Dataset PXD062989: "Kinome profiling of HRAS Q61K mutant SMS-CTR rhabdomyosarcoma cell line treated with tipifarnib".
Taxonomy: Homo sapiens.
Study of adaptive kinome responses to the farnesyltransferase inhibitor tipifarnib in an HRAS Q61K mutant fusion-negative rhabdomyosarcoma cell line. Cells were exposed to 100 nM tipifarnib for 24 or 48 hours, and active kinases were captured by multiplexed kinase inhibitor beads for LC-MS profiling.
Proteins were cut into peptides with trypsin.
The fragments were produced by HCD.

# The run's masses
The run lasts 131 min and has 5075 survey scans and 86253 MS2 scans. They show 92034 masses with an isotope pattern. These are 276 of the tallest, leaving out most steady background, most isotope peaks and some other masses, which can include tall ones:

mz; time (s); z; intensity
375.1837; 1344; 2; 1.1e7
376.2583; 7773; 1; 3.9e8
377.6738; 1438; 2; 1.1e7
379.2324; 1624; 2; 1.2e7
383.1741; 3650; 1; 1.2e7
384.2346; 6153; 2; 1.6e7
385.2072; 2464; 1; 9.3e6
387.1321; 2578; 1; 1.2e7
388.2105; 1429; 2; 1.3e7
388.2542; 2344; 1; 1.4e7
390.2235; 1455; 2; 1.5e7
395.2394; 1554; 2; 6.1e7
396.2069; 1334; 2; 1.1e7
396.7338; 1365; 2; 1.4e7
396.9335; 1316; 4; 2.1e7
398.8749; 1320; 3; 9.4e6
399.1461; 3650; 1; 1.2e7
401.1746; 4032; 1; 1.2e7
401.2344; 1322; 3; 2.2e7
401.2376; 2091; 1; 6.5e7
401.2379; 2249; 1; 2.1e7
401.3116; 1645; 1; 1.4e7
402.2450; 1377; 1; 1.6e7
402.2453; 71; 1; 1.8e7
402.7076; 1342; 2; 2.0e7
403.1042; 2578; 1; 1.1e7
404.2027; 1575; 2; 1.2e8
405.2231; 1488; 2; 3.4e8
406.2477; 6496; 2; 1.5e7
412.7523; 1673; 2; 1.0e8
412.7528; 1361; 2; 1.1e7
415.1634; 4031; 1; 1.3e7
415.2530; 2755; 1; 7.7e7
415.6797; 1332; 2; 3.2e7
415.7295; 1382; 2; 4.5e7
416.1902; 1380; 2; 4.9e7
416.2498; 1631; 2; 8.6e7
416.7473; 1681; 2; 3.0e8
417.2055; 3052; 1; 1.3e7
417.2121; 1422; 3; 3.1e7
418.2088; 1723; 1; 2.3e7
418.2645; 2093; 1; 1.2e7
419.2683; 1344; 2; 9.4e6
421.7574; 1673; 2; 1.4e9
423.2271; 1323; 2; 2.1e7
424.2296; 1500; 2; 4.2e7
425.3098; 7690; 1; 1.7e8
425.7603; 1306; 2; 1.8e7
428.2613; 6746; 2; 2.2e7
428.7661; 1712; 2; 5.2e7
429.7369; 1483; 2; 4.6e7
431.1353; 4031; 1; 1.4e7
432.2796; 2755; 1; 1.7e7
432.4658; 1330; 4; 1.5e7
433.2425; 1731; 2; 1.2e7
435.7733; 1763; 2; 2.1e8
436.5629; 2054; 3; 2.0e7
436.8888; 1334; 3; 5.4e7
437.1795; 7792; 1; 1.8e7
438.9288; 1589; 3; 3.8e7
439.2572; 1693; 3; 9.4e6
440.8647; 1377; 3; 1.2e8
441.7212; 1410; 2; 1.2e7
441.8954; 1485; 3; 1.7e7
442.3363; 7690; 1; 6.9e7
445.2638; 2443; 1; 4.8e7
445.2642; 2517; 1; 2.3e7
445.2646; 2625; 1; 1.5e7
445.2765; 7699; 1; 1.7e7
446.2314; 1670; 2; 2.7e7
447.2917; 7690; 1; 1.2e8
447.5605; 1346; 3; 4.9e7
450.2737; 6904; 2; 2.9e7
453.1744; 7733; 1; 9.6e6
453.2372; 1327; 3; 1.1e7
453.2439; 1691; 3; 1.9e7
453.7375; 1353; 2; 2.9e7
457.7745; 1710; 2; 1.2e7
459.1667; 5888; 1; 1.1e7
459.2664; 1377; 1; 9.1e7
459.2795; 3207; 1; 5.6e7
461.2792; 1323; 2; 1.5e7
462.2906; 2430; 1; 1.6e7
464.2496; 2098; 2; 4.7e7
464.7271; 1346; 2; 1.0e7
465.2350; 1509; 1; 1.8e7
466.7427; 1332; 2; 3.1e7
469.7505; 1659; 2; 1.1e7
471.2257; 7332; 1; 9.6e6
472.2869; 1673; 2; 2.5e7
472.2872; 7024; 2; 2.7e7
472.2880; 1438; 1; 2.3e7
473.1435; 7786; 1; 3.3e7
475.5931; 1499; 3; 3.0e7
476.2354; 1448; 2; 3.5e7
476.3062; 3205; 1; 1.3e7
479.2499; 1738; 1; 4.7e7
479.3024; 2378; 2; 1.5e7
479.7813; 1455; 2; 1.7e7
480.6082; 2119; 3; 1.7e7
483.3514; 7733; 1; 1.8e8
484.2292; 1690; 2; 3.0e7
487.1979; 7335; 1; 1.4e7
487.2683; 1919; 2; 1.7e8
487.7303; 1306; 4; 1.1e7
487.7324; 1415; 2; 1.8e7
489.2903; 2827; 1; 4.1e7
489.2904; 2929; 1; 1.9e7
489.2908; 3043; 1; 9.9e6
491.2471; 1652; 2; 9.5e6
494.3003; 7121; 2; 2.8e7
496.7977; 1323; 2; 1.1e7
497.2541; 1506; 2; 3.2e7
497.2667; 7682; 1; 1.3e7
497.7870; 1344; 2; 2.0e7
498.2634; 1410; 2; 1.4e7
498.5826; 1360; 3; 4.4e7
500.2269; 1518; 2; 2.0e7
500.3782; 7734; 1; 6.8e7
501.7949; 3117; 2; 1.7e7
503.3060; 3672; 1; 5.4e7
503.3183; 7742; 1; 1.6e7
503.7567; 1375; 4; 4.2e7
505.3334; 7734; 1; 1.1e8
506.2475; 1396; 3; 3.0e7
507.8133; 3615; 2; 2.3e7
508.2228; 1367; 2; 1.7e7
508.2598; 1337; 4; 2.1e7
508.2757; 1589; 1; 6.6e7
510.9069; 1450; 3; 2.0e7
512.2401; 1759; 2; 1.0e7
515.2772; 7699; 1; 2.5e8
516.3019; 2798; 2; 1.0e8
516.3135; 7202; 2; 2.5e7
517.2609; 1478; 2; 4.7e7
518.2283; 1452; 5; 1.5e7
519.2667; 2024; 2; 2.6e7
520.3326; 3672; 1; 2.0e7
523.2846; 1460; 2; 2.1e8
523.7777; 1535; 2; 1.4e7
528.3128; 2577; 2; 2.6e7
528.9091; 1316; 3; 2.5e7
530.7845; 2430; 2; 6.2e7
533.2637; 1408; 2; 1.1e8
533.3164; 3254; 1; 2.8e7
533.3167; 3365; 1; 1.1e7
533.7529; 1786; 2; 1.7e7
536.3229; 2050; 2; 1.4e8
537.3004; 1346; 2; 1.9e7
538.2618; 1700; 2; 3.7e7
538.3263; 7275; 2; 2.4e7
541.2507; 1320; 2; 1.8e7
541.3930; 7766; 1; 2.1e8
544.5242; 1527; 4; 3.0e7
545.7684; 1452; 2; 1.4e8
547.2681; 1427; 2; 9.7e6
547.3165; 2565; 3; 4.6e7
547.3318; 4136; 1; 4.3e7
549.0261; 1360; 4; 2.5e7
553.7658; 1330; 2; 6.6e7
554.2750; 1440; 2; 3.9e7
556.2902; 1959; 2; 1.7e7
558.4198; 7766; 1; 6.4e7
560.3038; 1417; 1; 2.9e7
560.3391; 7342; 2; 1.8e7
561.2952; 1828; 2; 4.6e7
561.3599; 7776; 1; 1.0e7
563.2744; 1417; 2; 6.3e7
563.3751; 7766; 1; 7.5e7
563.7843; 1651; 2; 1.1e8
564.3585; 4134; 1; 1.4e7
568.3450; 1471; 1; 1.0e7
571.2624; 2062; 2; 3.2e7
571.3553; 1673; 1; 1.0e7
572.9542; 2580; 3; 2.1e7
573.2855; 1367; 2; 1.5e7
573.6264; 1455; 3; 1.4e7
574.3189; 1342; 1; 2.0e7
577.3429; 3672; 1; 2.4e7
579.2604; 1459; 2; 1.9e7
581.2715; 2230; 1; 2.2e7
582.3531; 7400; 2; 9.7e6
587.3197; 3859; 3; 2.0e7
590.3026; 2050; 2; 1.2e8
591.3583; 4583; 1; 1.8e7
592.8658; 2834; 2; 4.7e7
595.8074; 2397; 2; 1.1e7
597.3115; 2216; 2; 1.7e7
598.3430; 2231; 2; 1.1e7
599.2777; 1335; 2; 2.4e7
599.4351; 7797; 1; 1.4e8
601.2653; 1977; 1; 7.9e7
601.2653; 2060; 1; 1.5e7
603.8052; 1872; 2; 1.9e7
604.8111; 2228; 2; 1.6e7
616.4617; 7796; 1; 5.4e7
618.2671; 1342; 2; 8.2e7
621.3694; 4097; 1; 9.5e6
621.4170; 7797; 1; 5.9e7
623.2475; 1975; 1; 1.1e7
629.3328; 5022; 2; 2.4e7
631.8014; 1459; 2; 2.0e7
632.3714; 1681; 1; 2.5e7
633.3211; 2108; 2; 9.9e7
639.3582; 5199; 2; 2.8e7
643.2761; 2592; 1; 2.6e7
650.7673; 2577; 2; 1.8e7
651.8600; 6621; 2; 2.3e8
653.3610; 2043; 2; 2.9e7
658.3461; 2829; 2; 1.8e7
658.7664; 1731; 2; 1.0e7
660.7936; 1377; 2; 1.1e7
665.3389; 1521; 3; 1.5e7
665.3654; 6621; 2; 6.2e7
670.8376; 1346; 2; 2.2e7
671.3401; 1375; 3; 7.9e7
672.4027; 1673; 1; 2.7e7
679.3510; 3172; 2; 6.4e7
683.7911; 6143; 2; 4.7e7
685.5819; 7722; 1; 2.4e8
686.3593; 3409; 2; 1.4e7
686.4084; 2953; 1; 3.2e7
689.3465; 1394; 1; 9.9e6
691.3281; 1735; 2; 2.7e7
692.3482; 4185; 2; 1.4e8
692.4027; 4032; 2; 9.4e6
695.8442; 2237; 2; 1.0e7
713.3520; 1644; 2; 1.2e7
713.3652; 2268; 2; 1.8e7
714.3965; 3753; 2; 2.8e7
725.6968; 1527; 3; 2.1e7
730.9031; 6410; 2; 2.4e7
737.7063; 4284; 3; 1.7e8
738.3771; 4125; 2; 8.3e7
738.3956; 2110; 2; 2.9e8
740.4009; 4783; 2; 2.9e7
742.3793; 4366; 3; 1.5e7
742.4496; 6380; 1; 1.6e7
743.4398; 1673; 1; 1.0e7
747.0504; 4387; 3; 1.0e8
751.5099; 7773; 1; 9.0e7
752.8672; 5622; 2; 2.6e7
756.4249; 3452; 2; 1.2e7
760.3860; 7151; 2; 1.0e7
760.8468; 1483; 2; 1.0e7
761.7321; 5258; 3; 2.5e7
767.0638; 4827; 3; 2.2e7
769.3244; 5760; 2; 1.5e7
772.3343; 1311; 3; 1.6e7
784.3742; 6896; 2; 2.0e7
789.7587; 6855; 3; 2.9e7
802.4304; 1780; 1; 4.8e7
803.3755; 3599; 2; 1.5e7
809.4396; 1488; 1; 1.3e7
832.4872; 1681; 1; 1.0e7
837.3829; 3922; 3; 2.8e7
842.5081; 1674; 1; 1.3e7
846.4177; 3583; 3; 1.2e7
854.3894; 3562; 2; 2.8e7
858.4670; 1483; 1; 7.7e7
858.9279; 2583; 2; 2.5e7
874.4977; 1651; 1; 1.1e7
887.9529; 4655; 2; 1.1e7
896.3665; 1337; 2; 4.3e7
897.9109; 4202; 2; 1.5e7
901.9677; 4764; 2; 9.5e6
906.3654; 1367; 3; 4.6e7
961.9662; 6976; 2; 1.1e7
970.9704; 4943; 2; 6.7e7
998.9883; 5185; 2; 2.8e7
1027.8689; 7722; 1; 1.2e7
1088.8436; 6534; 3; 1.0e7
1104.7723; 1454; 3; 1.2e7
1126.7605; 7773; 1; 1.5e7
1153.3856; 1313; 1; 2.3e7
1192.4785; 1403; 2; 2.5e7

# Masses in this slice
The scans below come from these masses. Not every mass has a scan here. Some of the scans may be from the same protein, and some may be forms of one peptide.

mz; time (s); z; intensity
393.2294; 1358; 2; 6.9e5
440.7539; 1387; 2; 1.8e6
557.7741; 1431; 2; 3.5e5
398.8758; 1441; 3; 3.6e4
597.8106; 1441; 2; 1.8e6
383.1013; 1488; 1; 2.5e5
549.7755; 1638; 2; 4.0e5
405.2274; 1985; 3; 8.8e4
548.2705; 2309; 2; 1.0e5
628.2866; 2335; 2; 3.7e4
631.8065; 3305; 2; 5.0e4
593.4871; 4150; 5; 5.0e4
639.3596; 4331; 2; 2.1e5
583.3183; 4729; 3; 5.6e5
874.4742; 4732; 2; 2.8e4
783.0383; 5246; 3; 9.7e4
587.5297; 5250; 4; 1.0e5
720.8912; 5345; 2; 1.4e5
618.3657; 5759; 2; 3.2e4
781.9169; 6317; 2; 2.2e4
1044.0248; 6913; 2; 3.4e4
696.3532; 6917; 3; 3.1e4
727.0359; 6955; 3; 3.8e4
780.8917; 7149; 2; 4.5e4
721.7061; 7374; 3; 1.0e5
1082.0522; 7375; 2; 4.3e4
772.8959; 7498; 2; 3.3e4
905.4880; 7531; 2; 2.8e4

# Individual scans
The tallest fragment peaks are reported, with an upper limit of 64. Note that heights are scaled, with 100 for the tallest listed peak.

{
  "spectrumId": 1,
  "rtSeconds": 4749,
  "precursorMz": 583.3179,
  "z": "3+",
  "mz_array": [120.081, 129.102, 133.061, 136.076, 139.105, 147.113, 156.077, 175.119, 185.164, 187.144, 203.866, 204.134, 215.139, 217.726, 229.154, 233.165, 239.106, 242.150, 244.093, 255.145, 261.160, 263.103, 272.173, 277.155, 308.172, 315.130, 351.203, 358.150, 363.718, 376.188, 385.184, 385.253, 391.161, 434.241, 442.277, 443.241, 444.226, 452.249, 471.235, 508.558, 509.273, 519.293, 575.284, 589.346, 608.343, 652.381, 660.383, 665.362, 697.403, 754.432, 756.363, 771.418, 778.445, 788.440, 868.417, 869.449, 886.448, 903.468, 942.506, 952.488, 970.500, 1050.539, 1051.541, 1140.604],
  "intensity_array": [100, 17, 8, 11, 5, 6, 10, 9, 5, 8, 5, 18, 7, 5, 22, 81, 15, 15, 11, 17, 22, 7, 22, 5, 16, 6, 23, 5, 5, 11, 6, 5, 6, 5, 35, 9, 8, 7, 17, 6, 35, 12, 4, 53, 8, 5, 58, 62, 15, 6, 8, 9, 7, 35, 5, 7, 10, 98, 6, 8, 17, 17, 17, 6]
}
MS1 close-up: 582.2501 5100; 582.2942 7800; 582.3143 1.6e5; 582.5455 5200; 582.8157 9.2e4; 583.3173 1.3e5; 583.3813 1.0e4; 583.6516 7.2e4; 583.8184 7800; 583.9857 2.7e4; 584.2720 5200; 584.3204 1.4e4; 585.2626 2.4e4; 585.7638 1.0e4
Best hit: IGHYILGDTLGVGTFGK
ID confidence: confident
From: 5'-AMP-activated protein kinase catalytic subunit alpha-1 (PRKAA1, Q13131)
Peak annotations:
- imm(F), 120.081
- y7, 665.362
- y5, 509.273
- y3, 351.203
- y2, 204.134
- b9, 970.500
- y11, 1051.541
- y1-H2O, 129.102
- b4, 471.235
- b3, 308.172
- b6, 697.403
- imm(Y), 136.076
- a4, 443.241
- b9-H2O, 952.488
- y6, 608.343
- y4, 452.249
- b8, 869.449
- y8, 778.445
- y1, 147.113
- b11, 1140.604
- b7, 754.432
- a9, 942.506
- y4-H2O, 434.241
- internal GHY, 358.150
Probable second peptide in the scan: LFDQAFGLPR (2+, m/z 582.32): y1 175.119, b2 261.160, y2 272.173, b3 376.188, y3 385.253, y4 442.277, b5 575.284, y5 589.346, y6 660.383, y7 788.440, y8 903.468, y9 1050.539

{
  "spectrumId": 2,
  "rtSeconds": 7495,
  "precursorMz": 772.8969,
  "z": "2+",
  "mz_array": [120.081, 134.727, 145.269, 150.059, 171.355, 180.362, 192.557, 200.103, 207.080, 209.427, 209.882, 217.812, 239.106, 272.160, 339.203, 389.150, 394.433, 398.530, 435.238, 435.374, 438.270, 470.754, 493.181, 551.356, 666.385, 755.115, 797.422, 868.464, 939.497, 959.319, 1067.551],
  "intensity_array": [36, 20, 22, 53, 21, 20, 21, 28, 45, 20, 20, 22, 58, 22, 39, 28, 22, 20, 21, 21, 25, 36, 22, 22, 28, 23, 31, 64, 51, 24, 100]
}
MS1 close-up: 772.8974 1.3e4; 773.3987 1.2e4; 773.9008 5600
Best hit: LPQLVDMAAQIASGM
ID confidence: confident
From: Proto-oncogene tyrosine-protein kinase Src (SRC, P12931)
Peak annotations:
- b10, 1067.551
- b8, 868.464
- y1, 150.059
- b9, 939.497
- y2, 207.080
- b3, 339.203
- b7, 797.422
- internal DMAA, 389.150
- b6, 666.385
- internal AQ, 200.103
- internal PQLV, 438.270
- b5, 551.356
- internal IAS, 272.160

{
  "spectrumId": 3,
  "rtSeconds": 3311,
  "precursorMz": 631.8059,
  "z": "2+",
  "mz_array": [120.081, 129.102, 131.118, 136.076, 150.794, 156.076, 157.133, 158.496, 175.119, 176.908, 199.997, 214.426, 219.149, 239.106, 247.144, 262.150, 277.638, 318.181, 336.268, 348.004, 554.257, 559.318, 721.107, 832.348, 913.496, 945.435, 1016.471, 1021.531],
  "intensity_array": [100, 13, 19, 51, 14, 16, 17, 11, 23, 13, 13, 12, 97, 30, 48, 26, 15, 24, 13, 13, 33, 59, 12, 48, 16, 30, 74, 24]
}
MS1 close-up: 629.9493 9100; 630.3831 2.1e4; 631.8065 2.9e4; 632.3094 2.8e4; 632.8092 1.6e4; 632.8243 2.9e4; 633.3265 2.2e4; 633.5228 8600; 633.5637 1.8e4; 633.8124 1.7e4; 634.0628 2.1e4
Best hit: FVALYDYESR
ID confidence: confident
From: Proto-oncogene tyrosine-protein kinase Src (SRC, P12931)
Peak annotations:
- imm(F), 120.081
- a2, 219.149
- y8, 1016.471
- imm(Y), 136.076
- y6, 832.348
- b2, 247.144
- y4, 554.257
- y7, 945.435
- y2, 262.150
- b3, 318.181
- y1, 175.119

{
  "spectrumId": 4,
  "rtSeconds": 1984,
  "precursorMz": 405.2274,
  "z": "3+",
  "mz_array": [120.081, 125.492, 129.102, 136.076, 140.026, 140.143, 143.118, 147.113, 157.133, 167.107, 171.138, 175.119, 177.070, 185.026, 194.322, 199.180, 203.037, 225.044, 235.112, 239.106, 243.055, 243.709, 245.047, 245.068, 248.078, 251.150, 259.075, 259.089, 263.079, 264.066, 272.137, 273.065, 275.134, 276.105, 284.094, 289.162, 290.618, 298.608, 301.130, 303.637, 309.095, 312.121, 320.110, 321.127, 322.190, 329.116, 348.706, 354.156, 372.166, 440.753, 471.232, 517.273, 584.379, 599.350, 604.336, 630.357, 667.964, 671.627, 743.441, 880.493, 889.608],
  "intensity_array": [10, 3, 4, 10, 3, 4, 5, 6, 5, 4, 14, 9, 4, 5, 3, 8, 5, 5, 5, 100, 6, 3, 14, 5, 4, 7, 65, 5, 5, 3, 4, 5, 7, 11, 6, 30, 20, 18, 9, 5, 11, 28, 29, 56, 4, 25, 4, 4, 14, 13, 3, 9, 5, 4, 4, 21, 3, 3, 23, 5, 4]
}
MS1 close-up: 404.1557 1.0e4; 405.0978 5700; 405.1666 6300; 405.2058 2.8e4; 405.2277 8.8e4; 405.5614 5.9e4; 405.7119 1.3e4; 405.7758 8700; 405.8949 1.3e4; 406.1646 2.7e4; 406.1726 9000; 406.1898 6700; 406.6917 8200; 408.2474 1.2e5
Best hit: VAYHLIIDNR
ID confidence: confident
From: 5'-AMP-activated protein kinase catalytic subunit alpha-1 (PRKAA1, Q13131) (or a close relative)
Peak annotations:
- y2, 289.162
- y6, 743.441
- y5, 630.357
- y7++, 440.753
- imm(Y), 136.076
- y1, 175.119
- y4, 517.273
- y7, 880.493
- a2, 143.118
- y2-NH3, 272.137
- b4, 471.232

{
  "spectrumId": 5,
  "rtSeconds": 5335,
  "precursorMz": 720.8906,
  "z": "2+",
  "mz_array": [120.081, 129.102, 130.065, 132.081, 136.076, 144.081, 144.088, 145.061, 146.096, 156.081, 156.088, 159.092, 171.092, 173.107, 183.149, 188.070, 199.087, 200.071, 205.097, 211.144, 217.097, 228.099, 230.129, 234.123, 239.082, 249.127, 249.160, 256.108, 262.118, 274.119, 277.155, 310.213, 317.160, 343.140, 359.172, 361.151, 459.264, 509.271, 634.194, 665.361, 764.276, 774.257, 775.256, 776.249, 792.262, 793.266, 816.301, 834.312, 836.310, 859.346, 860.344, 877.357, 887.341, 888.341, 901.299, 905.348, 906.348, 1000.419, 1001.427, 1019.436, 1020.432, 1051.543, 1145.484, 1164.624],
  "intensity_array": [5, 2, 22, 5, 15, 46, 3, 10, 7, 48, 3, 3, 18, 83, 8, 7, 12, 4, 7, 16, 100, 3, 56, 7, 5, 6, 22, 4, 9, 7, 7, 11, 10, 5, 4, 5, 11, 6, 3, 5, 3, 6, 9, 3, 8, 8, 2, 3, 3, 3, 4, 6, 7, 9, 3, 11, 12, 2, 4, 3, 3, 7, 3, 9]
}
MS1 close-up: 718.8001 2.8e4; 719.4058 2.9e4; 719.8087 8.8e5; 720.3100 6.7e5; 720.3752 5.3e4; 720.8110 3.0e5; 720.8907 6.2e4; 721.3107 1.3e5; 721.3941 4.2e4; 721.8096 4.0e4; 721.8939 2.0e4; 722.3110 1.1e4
Best hit: YILGDTLGVGTFGK
ID confidence: possible
From: 5'-AMP-activated protein kinase catalytic subunit alpha-1 (PRKAA1, Q13131), if the peptide is right
Peak annotations:
- a2, 249.160
- imm(Y), 136.076
- y12, 1164.624
- b2, 277.155
- y11, 1051.543
- y5, 509.271
- imm(F), 120.081
- y7, 665.361
- y1-H2O, 129.102

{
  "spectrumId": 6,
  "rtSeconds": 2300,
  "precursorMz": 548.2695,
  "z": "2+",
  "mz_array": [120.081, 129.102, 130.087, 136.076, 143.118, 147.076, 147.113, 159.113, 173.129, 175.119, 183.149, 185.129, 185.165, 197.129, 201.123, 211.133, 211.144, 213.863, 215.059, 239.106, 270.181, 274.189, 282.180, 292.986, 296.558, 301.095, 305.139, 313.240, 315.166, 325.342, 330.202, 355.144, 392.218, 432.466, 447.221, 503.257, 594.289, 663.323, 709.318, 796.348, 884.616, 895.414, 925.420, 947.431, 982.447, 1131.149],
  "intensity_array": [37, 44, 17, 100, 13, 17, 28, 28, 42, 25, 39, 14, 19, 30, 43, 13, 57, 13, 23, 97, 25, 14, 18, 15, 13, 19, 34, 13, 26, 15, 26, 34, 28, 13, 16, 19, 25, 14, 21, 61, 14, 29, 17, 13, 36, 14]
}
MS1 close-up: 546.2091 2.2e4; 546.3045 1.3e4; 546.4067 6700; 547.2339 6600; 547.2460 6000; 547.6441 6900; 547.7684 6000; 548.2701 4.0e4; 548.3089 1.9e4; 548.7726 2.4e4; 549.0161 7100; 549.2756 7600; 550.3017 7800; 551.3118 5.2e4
Best hit: LSVSDFDNAK
ID confidence: confident
From: Proto-oncogene tyrosine-protein kinase Src (SRC, P12931)
Peak annotations:
- y7, 796.348
- y1-H2O, 129.102
- b2, 201.123
- a2, 173.129
- imm(F), 120.081
- y9, 982.447
- y8, 895.414
- y1, 147.113
- y3-NH3, 315.166
- y5, 594.289
- y6, 709.318
- b3-H2O, 282.180
- y1-NH3, 130.087
- y4, 447.221

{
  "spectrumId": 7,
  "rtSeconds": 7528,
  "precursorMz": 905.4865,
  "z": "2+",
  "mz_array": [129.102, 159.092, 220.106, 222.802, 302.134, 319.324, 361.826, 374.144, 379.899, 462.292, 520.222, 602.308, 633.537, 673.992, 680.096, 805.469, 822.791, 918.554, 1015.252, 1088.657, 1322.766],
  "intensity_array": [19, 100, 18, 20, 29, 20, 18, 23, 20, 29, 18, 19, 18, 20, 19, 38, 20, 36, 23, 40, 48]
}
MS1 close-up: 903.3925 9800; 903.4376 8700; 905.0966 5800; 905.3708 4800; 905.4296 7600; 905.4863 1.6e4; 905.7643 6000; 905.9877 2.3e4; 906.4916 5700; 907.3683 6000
Best hit: SDVWSFGILLTELTTK
ID confidence: probable
From: Proto-oncogene tyrosine-protein kinase Src (SRC, P12931)
Peak annotations:
- imm(W), 159.092
- y12, 1322.766
- y10, 1088.657
- y7, 805.469
- y8, 918.554
- b3, 302.134
- y4, 462.292
- y1-H2O, 129.102

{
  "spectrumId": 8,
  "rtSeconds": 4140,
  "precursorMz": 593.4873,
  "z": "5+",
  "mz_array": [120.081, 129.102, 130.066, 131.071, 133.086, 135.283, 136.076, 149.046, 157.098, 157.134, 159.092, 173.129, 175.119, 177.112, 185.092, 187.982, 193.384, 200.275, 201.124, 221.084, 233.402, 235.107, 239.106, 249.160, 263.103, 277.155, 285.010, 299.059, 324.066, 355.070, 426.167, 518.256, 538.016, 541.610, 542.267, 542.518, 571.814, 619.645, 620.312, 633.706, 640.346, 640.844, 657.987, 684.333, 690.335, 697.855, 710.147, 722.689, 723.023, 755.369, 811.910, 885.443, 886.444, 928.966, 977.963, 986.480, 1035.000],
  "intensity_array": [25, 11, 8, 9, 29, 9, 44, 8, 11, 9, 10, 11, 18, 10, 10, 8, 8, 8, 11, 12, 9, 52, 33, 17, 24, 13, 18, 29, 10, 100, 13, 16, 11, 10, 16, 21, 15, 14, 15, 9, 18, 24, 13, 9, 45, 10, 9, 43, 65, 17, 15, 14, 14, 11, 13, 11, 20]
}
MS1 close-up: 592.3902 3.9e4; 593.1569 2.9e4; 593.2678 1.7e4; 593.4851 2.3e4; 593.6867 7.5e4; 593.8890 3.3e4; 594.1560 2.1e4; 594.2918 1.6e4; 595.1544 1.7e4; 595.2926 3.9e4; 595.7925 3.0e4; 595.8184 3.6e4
Best hit: DFYLATSPPDSFLDDHHLTRPHPER
ID confidence: confident
From: 5'-AMP-activated protein kinase catalytic subunit alpha-1 (PRKAA1, Q13131)
Peak annotations:
- y18+++ isotope, 723.023
- a2, 235.107
- y17+++, 690.335
- imm(Y), 136.076
- y18+++, 722.689
- imm(F), 120.081
- y10++ isotope, 640.844
- b2, 263.103
- y17++, 1035.000
- y1, 175.119
- y10++, 640.346
- y12++, 755.369
- internal YL-CO, 249.160
- y9++, 571.814
- y13++, 811.910
- y15+++, 619.645
- y14++, 885.443
- y16+++, 657.987
- b3, 426.167
- internal YL, 277.155
- y16-NH3++, 977.963
- y16++, 986.480
- y15++, 928.966
- internal SP-CO, 157.098
- y11++, 697.855
- y13+++, 541.610
- internal SP, 185.092

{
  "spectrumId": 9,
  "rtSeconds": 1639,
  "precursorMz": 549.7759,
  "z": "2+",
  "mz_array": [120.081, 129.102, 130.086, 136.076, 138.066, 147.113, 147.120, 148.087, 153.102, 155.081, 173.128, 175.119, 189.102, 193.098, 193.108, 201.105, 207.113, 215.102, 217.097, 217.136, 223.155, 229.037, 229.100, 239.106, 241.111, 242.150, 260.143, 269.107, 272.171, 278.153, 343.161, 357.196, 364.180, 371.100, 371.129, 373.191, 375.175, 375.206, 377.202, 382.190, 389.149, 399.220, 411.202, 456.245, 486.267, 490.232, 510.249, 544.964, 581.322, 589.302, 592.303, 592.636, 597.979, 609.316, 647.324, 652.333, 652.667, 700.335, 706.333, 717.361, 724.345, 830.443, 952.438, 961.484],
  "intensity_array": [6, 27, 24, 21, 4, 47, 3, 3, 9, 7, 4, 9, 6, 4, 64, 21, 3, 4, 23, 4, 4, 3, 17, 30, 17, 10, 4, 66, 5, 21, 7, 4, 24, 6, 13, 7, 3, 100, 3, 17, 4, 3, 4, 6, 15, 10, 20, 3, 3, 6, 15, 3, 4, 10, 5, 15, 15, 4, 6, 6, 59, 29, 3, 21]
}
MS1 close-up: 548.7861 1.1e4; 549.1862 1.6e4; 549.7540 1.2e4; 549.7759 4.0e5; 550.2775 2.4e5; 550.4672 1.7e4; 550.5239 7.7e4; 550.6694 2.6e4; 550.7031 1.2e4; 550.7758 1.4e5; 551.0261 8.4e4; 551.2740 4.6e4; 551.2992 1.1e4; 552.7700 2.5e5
Best hit: HMLQVDPMK
ID confidence: confident
From: 5'-AMP-activated protein kinase catalytic subunit alpha-1 (PRKAA1, Q13131)
Peak annotations:
- y3, 375.206
- b2, 269.107
- b6, 724.345
- y1, 147.113
- y7, 830.443
- y1-H2O, 129.102
- b3-H2O, 364.180
- y1-NH3, 130.086
- y2, 278.153
- internal PM-CO, 201.105
- y8, 961.484
- b4, 510.249
- internal PM, 229.100
- b3, 382.190
- a2, 241.111
- b5, 609.316
- y4, 490.232
- internal LQ, 242.150
- internal QVD, 343.161
- internal MLQ, 373.191
- y5, 589.302
- internal LQVD, 456.245
- y6, 717.361
- b6-H2O, 706.333
- internal VD, 215.102
- y3-H2O, 357.196
- b7++, 411.202
- y6-NH3, 700.335
- y2-H2O, 260.143
- b8, 952.438
- a5, 581.322

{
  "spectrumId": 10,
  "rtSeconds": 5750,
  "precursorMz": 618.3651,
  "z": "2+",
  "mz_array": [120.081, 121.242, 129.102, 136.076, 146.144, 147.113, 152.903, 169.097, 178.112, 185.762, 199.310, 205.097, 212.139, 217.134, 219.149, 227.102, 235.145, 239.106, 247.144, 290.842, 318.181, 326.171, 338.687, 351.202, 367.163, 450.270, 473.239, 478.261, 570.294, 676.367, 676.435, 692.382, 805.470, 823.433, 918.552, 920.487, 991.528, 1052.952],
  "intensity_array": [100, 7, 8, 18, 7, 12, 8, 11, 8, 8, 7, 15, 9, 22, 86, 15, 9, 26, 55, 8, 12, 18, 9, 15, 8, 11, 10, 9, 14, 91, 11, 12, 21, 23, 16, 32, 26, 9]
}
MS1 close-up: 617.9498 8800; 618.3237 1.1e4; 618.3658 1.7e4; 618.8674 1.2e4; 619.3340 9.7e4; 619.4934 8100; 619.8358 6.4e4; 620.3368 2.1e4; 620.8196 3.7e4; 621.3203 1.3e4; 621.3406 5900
Best hit: FGILLTELTTK
ID confidence: probable
From: Proto-oncogene tyrosine-protein kinase Src (SRC, P12931)
Peak annotations:
- imm(F), 120.081
- y7, 805.470
- y8, 918.552
- b2, 205.097
- y1, 147.113
- y6, 692.382
- b3, 318.181
- y1-H2O, 129.102

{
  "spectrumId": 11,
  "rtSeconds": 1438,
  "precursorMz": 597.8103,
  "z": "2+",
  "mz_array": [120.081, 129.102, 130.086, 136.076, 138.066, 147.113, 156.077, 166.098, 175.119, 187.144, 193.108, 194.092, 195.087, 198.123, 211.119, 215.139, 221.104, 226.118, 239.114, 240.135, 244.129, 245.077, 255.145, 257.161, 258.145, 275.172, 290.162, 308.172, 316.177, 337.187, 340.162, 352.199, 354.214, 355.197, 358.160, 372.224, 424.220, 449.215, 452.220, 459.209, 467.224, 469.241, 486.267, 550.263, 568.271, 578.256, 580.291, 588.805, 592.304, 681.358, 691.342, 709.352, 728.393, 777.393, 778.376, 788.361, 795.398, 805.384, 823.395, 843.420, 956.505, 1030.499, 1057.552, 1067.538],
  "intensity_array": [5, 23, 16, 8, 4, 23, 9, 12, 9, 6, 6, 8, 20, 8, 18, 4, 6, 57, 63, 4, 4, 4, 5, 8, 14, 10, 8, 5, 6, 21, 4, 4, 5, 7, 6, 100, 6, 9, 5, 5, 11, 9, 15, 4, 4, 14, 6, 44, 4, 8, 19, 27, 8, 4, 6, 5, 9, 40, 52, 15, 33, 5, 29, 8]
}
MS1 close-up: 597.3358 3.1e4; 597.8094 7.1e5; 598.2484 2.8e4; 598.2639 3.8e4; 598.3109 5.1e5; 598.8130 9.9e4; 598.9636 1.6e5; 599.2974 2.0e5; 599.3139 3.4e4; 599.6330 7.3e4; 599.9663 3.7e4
Best hit: HTLDELNPQK
ID confidence: confident
From: 5'-AMP-activated protein kinase catalytic subunit alpha-1 (PRKAA1, Q13131)
Peak annotations:
- y3, 372.224
- b2, 239.114
- internal PQ, 226.118
- b7, 823.395
- precursor-H2O++, 588.805
- b7-H2O, 805.384
- y8, 956.505
- y9, 1057.552
- b6, 709.352
- y1, 147.113
- y1-H2O, 129.102
- b6-H2O, 691.342
- a2, 211.119
- y1-NH3, 130.086
- y7, 843.420
- y4, 486.267
- y2-NH3, 258.145
- b5-H2O, 578.256
- b4, 467.224
- y2, 275.172
- a7, 795.398
- b4-H2O, 449.215
- y4-NH3, 469.241
- a6, 681.358
- internal PQ-CO, 198.123
- y2-H2O, 257.161
- y6, 728.393
- y3-NH3, 355.197
- b2-H2O, 221.104
- internal LDE, 358.160
- internal TL-CO, 187.144
- y3-H2O, 354.214
- b9-H2O, 1030.499
- internal TLDE, 459.209
- b3, 352.199
- internal DE, 245.077
- internal NPQ, 340.162
- internal TL, 215.139

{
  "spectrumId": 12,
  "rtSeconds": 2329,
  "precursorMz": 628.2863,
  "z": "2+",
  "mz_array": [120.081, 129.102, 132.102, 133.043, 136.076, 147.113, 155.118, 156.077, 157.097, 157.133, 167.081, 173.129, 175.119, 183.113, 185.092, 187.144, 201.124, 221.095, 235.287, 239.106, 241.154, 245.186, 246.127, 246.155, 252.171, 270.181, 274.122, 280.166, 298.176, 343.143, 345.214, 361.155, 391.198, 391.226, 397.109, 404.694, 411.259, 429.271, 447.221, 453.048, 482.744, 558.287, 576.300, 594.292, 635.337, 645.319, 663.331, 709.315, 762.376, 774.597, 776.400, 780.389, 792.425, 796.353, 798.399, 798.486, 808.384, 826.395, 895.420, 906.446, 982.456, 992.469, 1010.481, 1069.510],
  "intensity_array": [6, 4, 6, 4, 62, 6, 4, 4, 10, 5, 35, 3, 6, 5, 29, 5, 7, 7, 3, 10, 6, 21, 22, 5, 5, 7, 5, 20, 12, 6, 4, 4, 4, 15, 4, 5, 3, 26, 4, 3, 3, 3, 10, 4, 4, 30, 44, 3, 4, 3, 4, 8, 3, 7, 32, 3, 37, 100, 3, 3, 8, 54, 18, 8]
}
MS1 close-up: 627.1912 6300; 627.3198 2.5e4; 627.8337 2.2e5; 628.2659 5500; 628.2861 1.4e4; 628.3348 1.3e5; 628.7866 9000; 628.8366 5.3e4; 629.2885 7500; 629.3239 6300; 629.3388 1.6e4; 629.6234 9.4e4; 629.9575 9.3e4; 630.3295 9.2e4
Compared with scan 6, this peptide measures about 160.03 Da heavier. The peaks in common include scan 6's y1, y4, y5, y6, y7, y8 and y9. Shifted by that mass: that scan's b2 to 361.155 (b3 here).
Best hit: C(+57.02)LSVSDFDNAK
ID confidence: probable
From: Proto-oncogene tyrosine-protein kinase Src (SRC, P12931)
Peak annotations:
- a2, 246.127
- y9, 982.456
- y7, 796.353
- y2-NH3, 201.124
- b3-H2O, 343.143
- imm(F), 120.081
- y1, 147.113
- b2, 274.122
- y1-H2O, 129.102
- y5, 594.292
- y4, 447.221
- a1, 133.043
- b3, 361.155
- y6, 709.315
- y8, 895.420

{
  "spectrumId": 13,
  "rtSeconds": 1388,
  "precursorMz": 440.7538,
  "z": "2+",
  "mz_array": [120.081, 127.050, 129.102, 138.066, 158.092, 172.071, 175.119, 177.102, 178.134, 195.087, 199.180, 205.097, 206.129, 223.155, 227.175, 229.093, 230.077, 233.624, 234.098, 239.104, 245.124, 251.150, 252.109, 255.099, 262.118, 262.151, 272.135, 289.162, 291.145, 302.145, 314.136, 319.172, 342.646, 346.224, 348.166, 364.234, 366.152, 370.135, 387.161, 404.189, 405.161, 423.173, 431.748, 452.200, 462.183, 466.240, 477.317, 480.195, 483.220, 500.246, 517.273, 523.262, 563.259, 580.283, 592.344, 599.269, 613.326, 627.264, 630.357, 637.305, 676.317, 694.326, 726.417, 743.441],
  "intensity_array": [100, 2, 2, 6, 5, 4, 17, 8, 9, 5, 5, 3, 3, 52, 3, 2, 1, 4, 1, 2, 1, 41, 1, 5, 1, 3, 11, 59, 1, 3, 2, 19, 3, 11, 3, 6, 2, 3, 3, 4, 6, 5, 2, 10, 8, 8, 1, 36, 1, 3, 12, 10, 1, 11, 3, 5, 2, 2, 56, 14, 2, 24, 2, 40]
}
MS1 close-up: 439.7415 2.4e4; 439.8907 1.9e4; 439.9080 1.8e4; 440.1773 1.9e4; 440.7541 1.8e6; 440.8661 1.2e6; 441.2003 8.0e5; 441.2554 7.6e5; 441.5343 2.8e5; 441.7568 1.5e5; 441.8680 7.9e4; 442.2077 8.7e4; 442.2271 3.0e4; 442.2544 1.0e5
Compared with scan 4, the neutral mass is about 333.17 Da lighter. Shared peaks include scan 4's y1, y2, y4, y5 and y6.
Best hit: HLIIDNR
ID confidence: confident
From: 5'-AMP-activated protein kinase catalytic subunit alpha-1 (PRKAA1, Q13131) (or a close relative)
Peak annotations:
- y2, 289.162
- y5, 630.357
- a2, 223.155
- b2, 251.150
- y6, 743.441
- y1, 175.119
- y4, 517.273
- b3-H2O, 346.224
- y2-NH3, 272.135
- b3, 364.234
- internal LI-CO, 199.180
- y1-NH3, 158.092
- y3, 404.189
- internal LI, 227.175
- b5, 592.344
- y3-NH3, 387.161
- y4-NH3, 500.246
- y5-NH3, 613.326
- precursor-H2O++, 431.748
- y6-NH3, 726.417
- internal DN, 230.077
- b4, 477.317

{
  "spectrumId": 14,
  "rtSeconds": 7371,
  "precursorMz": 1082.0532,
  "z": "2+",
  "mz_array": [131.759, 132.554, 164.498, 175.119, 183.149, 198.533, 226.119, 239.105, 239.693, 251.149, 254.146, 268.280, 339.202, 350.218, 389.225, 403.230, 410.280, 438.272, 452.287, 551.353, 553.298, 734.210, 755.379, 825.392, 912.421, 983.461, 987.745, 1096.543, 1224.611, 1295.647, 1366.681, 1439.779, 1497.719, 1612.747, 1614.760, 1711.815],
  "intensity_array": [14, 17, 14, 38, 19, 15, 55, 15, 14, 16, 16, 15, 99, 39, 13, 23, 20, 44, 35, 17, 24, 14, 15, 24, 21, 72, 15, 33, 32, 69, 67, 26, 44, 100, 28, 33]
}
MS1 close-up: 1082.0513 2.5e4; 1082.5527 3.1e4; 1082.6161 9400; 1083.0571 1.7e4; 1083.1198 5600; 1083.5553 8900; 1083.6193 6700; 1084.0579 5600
Against scan 2, this peptide measures about 618.31 Da heavier. The peaks in common include scan 2's b3 and b5. Moved by the same mass: that scan's y2 to 825.392 (y7 here).
Best hit: LPQLVDMAAQIASGMAYVER
ID confidence: confident
From: Proto-oncogene tyrosine-protein kinase Src (SRC, P12931)
Peak annotations:
- y15, 1612.747
- b3, 339.202
- y9, 983.461
- y12, 1295.647
- y13, 1366.681
- internal PQ, 226.119
- internal PQLV, 438.272
- y14, 1497.719
- y1, 175.119
- b4, 452.287
- y16, 1711.815
- y10, 1096.543
- y11, 1224.611
- y7, 825.392
- internal PQLVD, 553.298
- y3, 403.230
- y8, 912.421
- a2, 183.149
- b5, 551.353

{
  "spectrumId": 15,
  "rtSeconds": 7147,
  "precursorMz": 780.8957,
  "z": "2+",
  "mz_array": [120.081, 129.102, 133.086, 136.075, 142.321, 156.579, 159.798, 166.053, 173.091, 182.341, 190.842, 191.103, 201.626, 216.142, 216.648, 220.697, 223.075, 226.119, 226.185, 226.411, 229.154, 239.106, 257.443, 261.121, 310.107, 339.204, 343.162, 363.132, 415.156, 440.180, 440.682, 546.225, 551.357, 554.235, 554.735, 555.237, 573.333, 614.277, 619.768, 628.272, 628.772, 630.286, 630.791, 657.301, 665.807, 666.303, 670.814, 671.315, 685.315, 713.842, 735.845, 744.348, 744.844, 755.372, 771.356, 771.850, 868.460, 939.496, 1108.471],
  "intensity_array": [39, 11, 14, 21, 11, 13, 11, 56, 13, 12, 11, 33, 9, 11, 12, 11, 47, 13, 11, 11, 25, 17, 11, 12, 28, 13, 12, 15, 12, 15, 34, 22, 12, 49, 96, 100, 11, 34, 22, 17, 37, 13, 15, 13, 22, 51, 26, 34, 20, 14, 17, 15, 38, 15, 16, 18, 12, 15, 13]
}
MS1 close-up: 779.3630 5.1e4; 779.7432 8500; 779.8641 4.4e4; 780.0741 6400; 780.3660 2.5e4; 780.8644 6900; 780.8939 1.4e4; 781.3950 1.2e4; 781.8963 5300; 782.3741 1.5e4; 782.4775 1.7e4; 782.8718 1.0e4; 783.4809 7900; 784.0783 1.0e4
Relative to scan 2, this peptide measures about 16.00 Da heavier. Shared peaks include scan 2's b3, b5, b8 and b9. Moved by the same mass: that scan's y1 to 166.053, y2 to 223.075.
Best hit: LPQLVDMAAQIASGM(+15.99)
ID confidence: probable
From: Proto-oncogene tyrosine-protein kinase Src (SRC, P12931)
Peak annotations:
- y1, 166.053
- y2, 223.075
- y3, 310.107
- b9, 939.496
- y4-H2O, 363.132
- b3, 339.204
- b5, 551.357
- b8, 868.460

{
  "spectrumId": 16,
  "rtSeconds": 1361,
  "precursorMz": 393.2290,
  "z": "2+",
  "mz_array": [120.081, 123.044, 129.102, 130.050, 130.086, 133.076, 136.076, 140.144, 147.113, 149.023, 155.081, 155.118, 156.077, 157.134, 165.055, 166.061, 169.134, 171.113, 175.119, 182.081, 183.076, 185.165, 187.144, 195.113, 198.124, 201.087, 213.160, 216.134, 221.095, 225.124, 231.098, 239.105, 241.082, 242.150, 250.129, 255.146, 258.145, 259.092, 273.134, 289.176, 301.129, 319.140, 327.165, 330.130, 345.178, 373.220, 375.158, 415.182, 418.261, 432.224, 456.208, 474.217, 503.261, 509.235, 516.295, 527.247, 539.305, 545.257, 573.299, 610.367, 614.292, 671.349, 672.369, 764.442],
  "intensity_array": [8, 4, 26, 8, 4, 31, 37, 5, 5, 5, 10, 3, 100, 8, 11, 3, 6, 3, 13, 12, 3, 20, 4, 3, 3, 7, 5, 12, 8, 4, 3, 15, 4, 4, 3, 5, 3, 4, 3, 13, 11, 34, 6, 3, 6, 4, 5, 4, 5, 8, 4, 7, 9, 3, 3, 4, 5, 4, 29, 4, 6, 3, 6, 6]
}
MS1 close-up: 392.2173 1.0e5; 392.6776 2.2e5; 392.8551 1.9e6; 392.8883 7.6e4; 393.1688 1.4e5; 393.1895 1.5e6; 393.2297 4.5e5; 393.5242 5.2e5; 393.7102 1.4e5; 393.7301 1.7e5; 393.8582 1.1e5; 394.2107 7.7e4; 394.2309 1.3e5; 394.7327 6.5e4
Best hit: LVAETPR
ID confidence: possible
From: 5'-AMP-activated protein kinase catalytic subunit alpha-1 (PRKAA1, Q13131) (or a close relative), if the peptide is right
Peak annotations:
- y5, 573.299
- a2, 185.165
- y1, 175.119
- y6, 672.369
- b2, 213.160
- y2-NH3, 255.146
- y3, 373.220

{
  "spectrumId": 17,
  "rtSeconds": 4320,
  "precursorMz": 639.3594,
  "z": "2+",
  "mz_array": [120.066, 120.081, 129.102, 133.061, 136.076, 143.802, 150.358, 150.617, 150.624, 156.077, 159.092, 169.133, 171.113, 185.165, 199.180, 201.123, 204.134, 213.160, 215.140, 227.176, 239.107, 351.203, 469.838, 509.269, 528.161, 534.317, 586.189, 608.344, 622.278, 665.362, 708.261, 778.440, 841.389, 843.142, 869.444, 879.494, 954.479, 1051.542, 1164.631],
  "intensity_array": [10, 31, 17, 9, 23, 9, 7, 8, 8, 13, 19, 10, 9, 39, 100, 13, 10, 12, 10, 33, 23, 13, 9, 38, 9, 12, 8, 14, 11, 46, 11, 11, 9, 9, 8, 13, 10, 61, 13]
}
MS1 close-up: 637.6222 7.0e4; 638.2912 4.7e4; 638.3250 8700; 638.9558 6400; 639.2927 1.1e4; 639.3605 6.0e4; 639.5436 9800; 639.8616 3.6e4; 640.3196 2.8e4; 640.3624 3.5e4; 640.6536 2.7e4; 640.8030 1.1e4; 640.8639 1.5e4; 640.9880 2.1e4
Relative to scan 1, the neutral mass is about 470.23 Da lighter. The peaks in common include that scan's y2, y3, y5, y6, y7, y8 and y11. Shifted by that mass: that scan's b6 to 227.176 (b2 here).
Best hit: ILGDTLGVGTFGK
ID confidence: confident
From: 5'-AMP-activated protein kinase catalytic subunit alpha-1 (PRKAA1, Q13131)
Peak annotations:
- a2, 199.180
- y11, 1051.542
- y7, 665.362
- y5, 509.269
- b2, 227.176
- imm(F), 120.081
- y1-H2O, 129.102
- y6, 608.344
- y9, 879.494
- y12, 1164.631
- y3, 351.203
- y8, 778.440
- y2, 204.134
- internal TL, 215.140
- internal LG, 171.113

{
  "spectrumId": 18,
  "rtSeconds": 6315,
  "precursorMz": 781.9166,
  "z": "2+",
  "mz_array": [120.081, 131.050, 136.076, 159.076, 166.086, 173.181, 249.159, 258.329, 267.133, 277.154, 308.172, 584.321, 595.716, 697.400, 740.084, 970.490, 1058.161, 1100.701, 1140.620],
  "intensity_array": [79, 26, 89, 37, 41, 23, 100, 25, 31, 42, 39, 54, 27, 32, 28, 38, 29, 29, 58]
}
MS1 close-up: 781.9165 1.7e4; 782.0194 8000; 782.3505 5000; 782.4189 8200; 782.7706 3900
Relative to scan 1, the neutral mass is about 185.11 Da lighter. Recurring here: that scan's b3, b6, b9 and b11. Shifted by that mass: that scan's y3 to 166.086 (y1 here), y4 to 267.133 (y2 here).
Best hit: IGHYILGDTLGVGTF
ID confidence: confident
From: 5'-AMP-activated protein kinase catalytic subunit alpha-1 (PRKAA1, Q13131)
Peak annotations:
- internal YI-CO, 249.159
- imm(Y), 136.076
- imm(F), 120.081
- b11, 1140.620
- b5, 584.321
- internal YI, 277.154
- y1, 166.086
- b3, 308.172
- b9, 970.490
- internal GT, 159.076
- b6, 697.400
- y2, 267.133

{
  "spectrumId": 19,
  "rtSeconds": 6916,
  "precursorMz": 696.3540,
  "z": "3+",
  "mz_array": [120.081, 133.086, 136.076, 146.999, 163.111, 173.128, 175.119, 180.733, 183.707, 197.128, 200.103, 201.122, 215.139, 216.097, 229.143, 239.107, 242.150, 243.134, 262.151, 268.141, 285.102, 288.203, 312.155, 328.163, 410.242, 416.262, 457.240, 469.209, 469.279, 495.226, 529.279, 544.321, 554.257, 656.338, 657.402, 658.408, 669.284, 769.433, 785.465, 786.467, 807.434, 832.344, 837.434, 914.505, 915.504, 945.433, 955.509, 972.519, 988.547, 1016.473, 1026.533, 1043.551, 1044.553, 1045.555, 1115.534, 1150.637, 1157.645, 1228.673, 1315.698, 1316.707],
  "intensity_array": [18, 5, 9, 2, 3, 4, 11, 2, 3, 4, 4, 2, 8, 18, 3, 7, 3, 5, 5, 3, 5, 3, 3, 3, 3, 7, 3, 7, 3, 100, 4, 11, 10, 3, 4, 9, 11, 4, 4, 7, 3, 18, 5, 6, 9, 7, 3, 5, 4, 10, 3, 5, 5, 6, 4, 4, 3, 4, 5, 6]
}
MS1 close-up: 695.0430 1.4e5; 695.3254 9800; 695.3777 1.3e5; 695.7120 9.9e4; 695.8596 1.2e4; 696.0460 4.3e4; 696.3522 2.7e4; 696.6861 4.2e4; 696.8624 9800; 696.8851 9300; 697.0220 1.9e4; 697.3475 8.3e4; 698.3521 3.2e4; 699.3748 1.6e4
Against scan 3, this peptide measures about 824.44 Da heavier. Shared peaks include scan 3's y1, y2, y4, y6, y7 and y8.
Best hit: AGPLAGGVTTFVALYDYESR
ID confidence: probable
From: Proto-oncogene tyrosine-protein kinase Src (SRC, P12931)
Peak annotations:
- imm(F), 120.081
- y6, 832.344
- y1, 175.119
- y5, 669.284
- y4, 554.257
- y8, 1016.473
- imm(Y), 136.076
- y7, 945.433
- b11, 972.519
- y2, 262.151
- y9, 1115.534
- b5, 410.242
- b10-H2O, 807.434
- internal LAG, 242.150

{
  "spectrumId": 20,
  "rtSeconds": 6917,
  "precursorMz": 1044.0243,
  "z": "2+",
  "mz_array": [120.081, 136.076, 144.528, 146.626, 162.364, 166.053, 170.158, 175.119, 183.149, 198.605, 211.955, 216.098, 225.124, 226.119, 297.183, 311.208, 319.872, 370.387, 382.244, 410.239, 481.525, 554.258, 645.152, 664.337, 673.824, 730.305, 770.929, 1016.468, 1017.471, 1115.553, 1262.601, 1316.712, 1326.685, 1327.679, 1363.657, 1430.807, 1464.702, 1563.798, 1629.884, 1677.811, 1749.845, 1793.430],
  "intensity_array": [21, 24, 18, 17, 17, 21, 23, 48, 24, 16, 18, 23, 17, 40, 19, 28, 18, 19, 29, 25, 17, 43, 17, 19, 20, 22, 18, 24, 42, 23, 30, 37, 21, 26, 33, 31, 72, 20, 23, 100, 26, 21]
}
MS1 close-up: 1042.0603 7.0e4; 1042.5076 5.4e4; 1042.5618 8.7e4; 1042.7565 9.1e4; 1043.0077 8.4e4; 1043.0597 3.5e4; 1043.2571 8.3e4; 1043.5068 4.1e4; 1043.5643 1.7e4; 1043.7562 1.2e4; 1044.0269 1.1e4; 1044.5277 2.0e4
Same neutral mass as scan 19, in a different charge state and at about the same time. Shared peaks include that scan's b5, y1, y4 and y8.
Best hit: AGPLAGGVTTFVALYDYESR
ID confidence: confident
From: Proto-oncogene tyrosine-protein kinase Src (SRC, P12931)
Peak annotations:
- y15, 1677.811
- y12, 1464.702
- y1, 175.119
- y4, 554.258
- b3, 226.119
- y11, 1363.657
- y10, 1262.601
- a5, 382.244
- b5, 410.239
- imm(Y), 136.076
- y8, 1016.468
- imm(F), 120.081
- y11-NH3++, 673.824

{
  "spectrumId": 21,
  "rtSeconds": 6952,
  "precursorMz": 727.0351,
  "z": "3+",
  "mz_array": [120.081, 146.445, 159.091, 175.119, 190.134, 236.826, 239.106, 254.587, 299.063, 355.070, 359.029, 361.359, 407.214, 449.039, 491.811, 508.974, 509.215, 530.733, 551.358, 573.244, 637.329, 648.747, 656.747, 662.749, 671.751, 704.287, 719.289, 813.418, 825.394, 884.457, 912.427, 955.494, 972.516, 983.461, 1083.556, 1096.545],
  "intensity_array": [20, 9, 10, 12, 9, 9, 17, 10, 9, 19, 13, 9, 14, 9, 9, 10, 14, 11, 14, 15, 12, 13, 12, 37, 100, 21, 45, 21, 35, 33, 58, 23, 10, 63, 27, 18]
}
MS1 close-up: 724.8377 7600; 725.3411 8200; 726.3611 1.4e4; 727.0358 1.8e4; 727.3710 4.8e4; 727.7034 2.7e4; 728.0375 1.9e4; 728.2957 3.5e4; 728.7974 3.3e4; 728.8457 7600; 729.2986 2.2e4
Against scan 14, this peptide measures about 15.99 Da heavier. Recurring here: that scan's b5, y1, y7, y8, y9 and y10.
Best hit: LPQLVDM(+15.99)AAQIASGMAYVER
ID confidence: confident
From: Proto-oncogene tyrosine-protein kinase Src (SRC, P12931)
Peak annotations:
- y9, 983.461
- y8, 912.427
- y7, 825.394
- b8, 884.457
- b10, 1083.556
- b9, 955.494
- b7, 813.418
- y10, 1096.545
- b5, 551.358
- y5, 637.329
- y1, 175.119

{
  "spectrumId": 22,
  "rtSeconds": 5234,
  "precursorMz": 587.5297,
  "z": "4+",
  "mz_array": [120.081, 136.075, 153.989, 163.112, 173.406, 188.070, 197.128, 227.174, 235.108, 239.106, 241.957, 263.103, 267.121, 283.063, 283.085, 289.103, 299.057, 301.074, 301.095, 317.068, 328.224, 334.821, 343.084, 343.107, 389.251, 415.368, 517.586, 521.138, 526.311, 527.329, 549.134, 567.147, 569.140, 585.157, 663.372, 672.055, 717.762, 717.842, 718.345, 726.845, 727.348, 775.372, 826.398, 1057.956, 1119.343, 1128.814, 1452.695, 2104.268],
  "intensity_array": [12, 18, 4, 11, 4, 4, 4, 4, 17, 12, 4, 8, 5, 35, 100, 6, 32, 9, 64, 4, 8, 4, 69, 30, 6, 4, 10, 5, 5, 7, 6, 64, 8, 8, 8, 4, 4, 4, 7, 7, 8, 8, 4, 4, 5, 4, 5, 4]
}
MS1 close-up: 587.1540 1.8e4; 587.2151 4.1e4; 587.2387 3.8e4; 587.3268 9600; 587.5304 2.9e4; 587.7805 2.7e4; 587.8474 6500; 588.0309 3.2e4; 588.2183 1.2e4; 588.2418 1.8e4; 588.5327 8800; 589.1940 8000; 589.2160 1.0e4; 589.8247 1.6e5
Best hit: DFYLATSPPDSFLDDHHLTR
ID confidence: probable
From: 5'-AMP-activated protein kinase catalytic subunit alpha-1 (PRKAA1, Q13131)
Peak annotations:
- imm(Y), 136.075
- a2, 235.108
- imm(F), 120.081
- y5, 663.372
- b2, 263.103
- y12++ isotope, 727.348
- y13++, 775.372
- y12++, 726.845
- y12-NH3++, 718.345
- y3, 389.251
- y12, 1452.695
- y4, 526.311
- y12-H2O++, 717.842

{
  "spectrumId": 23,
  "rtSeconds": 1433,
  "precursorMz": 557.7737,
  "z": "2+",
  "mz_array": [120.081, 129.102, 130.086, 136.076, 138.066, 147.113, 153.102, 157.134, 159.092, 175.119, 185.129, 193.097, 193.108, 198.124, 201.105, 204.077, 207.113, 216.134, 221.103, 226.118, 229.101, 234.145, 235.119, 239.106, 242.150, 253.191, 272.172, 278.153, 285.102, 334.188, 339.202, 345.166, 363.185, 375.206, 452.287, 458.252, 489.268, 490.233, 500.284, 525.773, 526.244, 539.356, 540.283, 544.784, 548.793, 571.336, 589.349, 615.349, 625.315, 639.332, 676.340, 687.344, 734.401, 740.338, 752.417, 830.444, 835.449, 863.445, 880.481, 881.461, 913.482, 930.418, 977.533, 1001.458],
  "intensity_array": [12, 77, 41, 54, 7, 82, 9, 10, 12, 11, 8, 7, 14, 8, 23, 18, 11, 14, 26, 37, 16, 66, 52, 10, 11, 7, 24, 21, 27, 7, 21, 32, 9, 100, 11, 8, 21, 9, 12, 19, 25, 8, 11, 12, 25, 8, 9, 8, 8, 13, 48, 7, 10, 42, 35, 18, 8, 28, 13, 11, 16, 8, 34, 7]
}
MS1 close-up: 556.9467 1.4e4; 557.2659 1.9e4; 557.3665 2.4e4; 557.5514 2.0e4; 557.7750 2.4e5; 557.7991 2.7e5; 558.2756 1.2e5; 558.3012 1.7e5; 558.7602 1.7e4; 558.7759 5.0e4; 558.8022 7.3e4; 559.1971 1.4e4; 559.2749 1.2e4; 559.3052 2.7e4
Relative to scan 9, this peptide measures about 16.00 Da heavier. The peaks in common include that scan's y1, y2, y3, y4 and y7. Moved by the same mass: scan 9's b2 to 285.102, b4 to 526.244, b5 to 625.315, b6 to 740.338.
Best hit: HM(+15.99)LQVDPMK
ID confidence: confident
From: 5'-AMP-activated protein kinase catalytic subunit alpha-1 (PRKAA1, Q13131)
Peak annotations:
- y3, 375.206
- y1, 147.113
- y1-H2O, 129.102
- b6-CH4SO, 676.340
- b6, 740.338
- y1-NH3, 130.086
- b2, 285.102
- b2-CH4SO, 221.103
- b4, 526.244
- y2, 278.153
- precursor-CH4SO++, 525.773
- y7, 830.444
- y8-CH4SO, 913.482
- y4, 490.233
- b5, 625.315
- b3-CH4SO, 334.188
Probable second peptide in the scan: HPQLLYESK (2+, m/z 557.80): y2 234.145, b2 235.119, y3 363.185, b5 589.349, y5 639.332, y6 752.417, y7 880.481, y8 977.533

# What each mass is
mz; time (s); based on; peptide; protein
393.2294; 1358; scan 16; LVAETPR (only a guess); PRKAA1 (or a close relative), if the peptide is right
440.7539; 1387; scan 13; HLIIDNR; PRKAA1 (or a close relative)
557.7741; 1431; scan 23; HM(+15.99)LQVDPMK; PRKAA1
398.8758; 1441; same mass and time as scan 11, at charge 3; HTLDELNPQK; PRKAA1
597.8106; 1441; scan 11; HTLDELNPQK; PRKAA1
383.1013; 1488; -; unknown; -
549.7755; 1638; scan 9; HMLQVDPMK; PRKAA1
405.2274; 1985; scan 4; VAYHLIIDNR; PRKAA1 (or a close relative)
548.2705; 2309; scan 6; LSVSDFDNAK; SRC
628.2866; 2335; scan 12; C(+57.02)LSVSDFDNAK; SRC
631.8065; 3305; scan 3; FVALYDYESR; SRC
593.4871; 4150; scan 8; DFYLATSPPDSFLDDHHLTRPHPER; PRKAA1
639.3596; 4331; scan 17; ILGDTLGVGTFGK; PRKAA1
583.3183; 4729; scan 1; IGHYILGDTLGVGTFGK; PRKAA1
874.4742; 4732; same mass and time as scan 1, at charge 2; IGHYILGDTLGVGTFGK; PRKAA1
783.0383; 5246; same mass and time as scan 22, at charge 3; DFYLATSPPDSFLDDHHLTR; PRKAA1
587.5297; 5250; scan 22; DFYLATSPPDSFLDDHHLTR; PRKAA1
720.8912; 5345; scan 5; YILGDTLGVGTFGK (only a guess); PRKAA1, if the peptide is right
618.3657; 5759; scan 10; FGILLTELTTK; SRC
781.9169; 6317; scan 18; IGHYILGDTLGVGTF; PRKAA1
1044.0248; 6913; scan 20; AGPLAGGVTTFVALYDYESR; SRC
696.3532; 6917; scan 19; AGPLAGGVTTFVALYDYESR; SRC
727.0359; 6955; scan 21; LPQLVDM(+15.99)AAQIASGMAYVER; SRC
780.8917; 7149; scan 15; LPQLVDMAAQIASGM(+15.99); SRC
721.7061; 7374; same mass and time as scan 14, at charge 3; LPQLVDMAAQIASGMAYVER; SRC
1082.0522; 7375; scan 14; LPQLVDMAAQIASGMAYVER; SRC
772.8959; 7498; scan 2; LPQLVDMAAQIASGM; SRC
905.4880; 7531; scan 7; SDVWSFGILLTELTTK; SRC

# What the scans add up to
- Scans 1, 4, 8, 9, 11, 13, 17, 18, 22 and 23: 9 peptides of 5'-AMP-activated protein kinase catalytic subunit alpha-1 (PRKAA1, Q13131). These scans cover residues 24-40, 258-266, 333-342, 350-374 and 387-396 of its 559 residues. 2 of the peptides could also come from a close relative. Scans 5 and 16 may belong here too.
- Scans 2, 3, 6, 7, 10, 12, 14, 15, 19, 20 and 21: 8 peptides of Proto-oncogene tyrosine-protein kinase Src (SRC, P12931). These scans cover residues 79-98, 188-198, 363-382 and 446-461 of its 536 residues.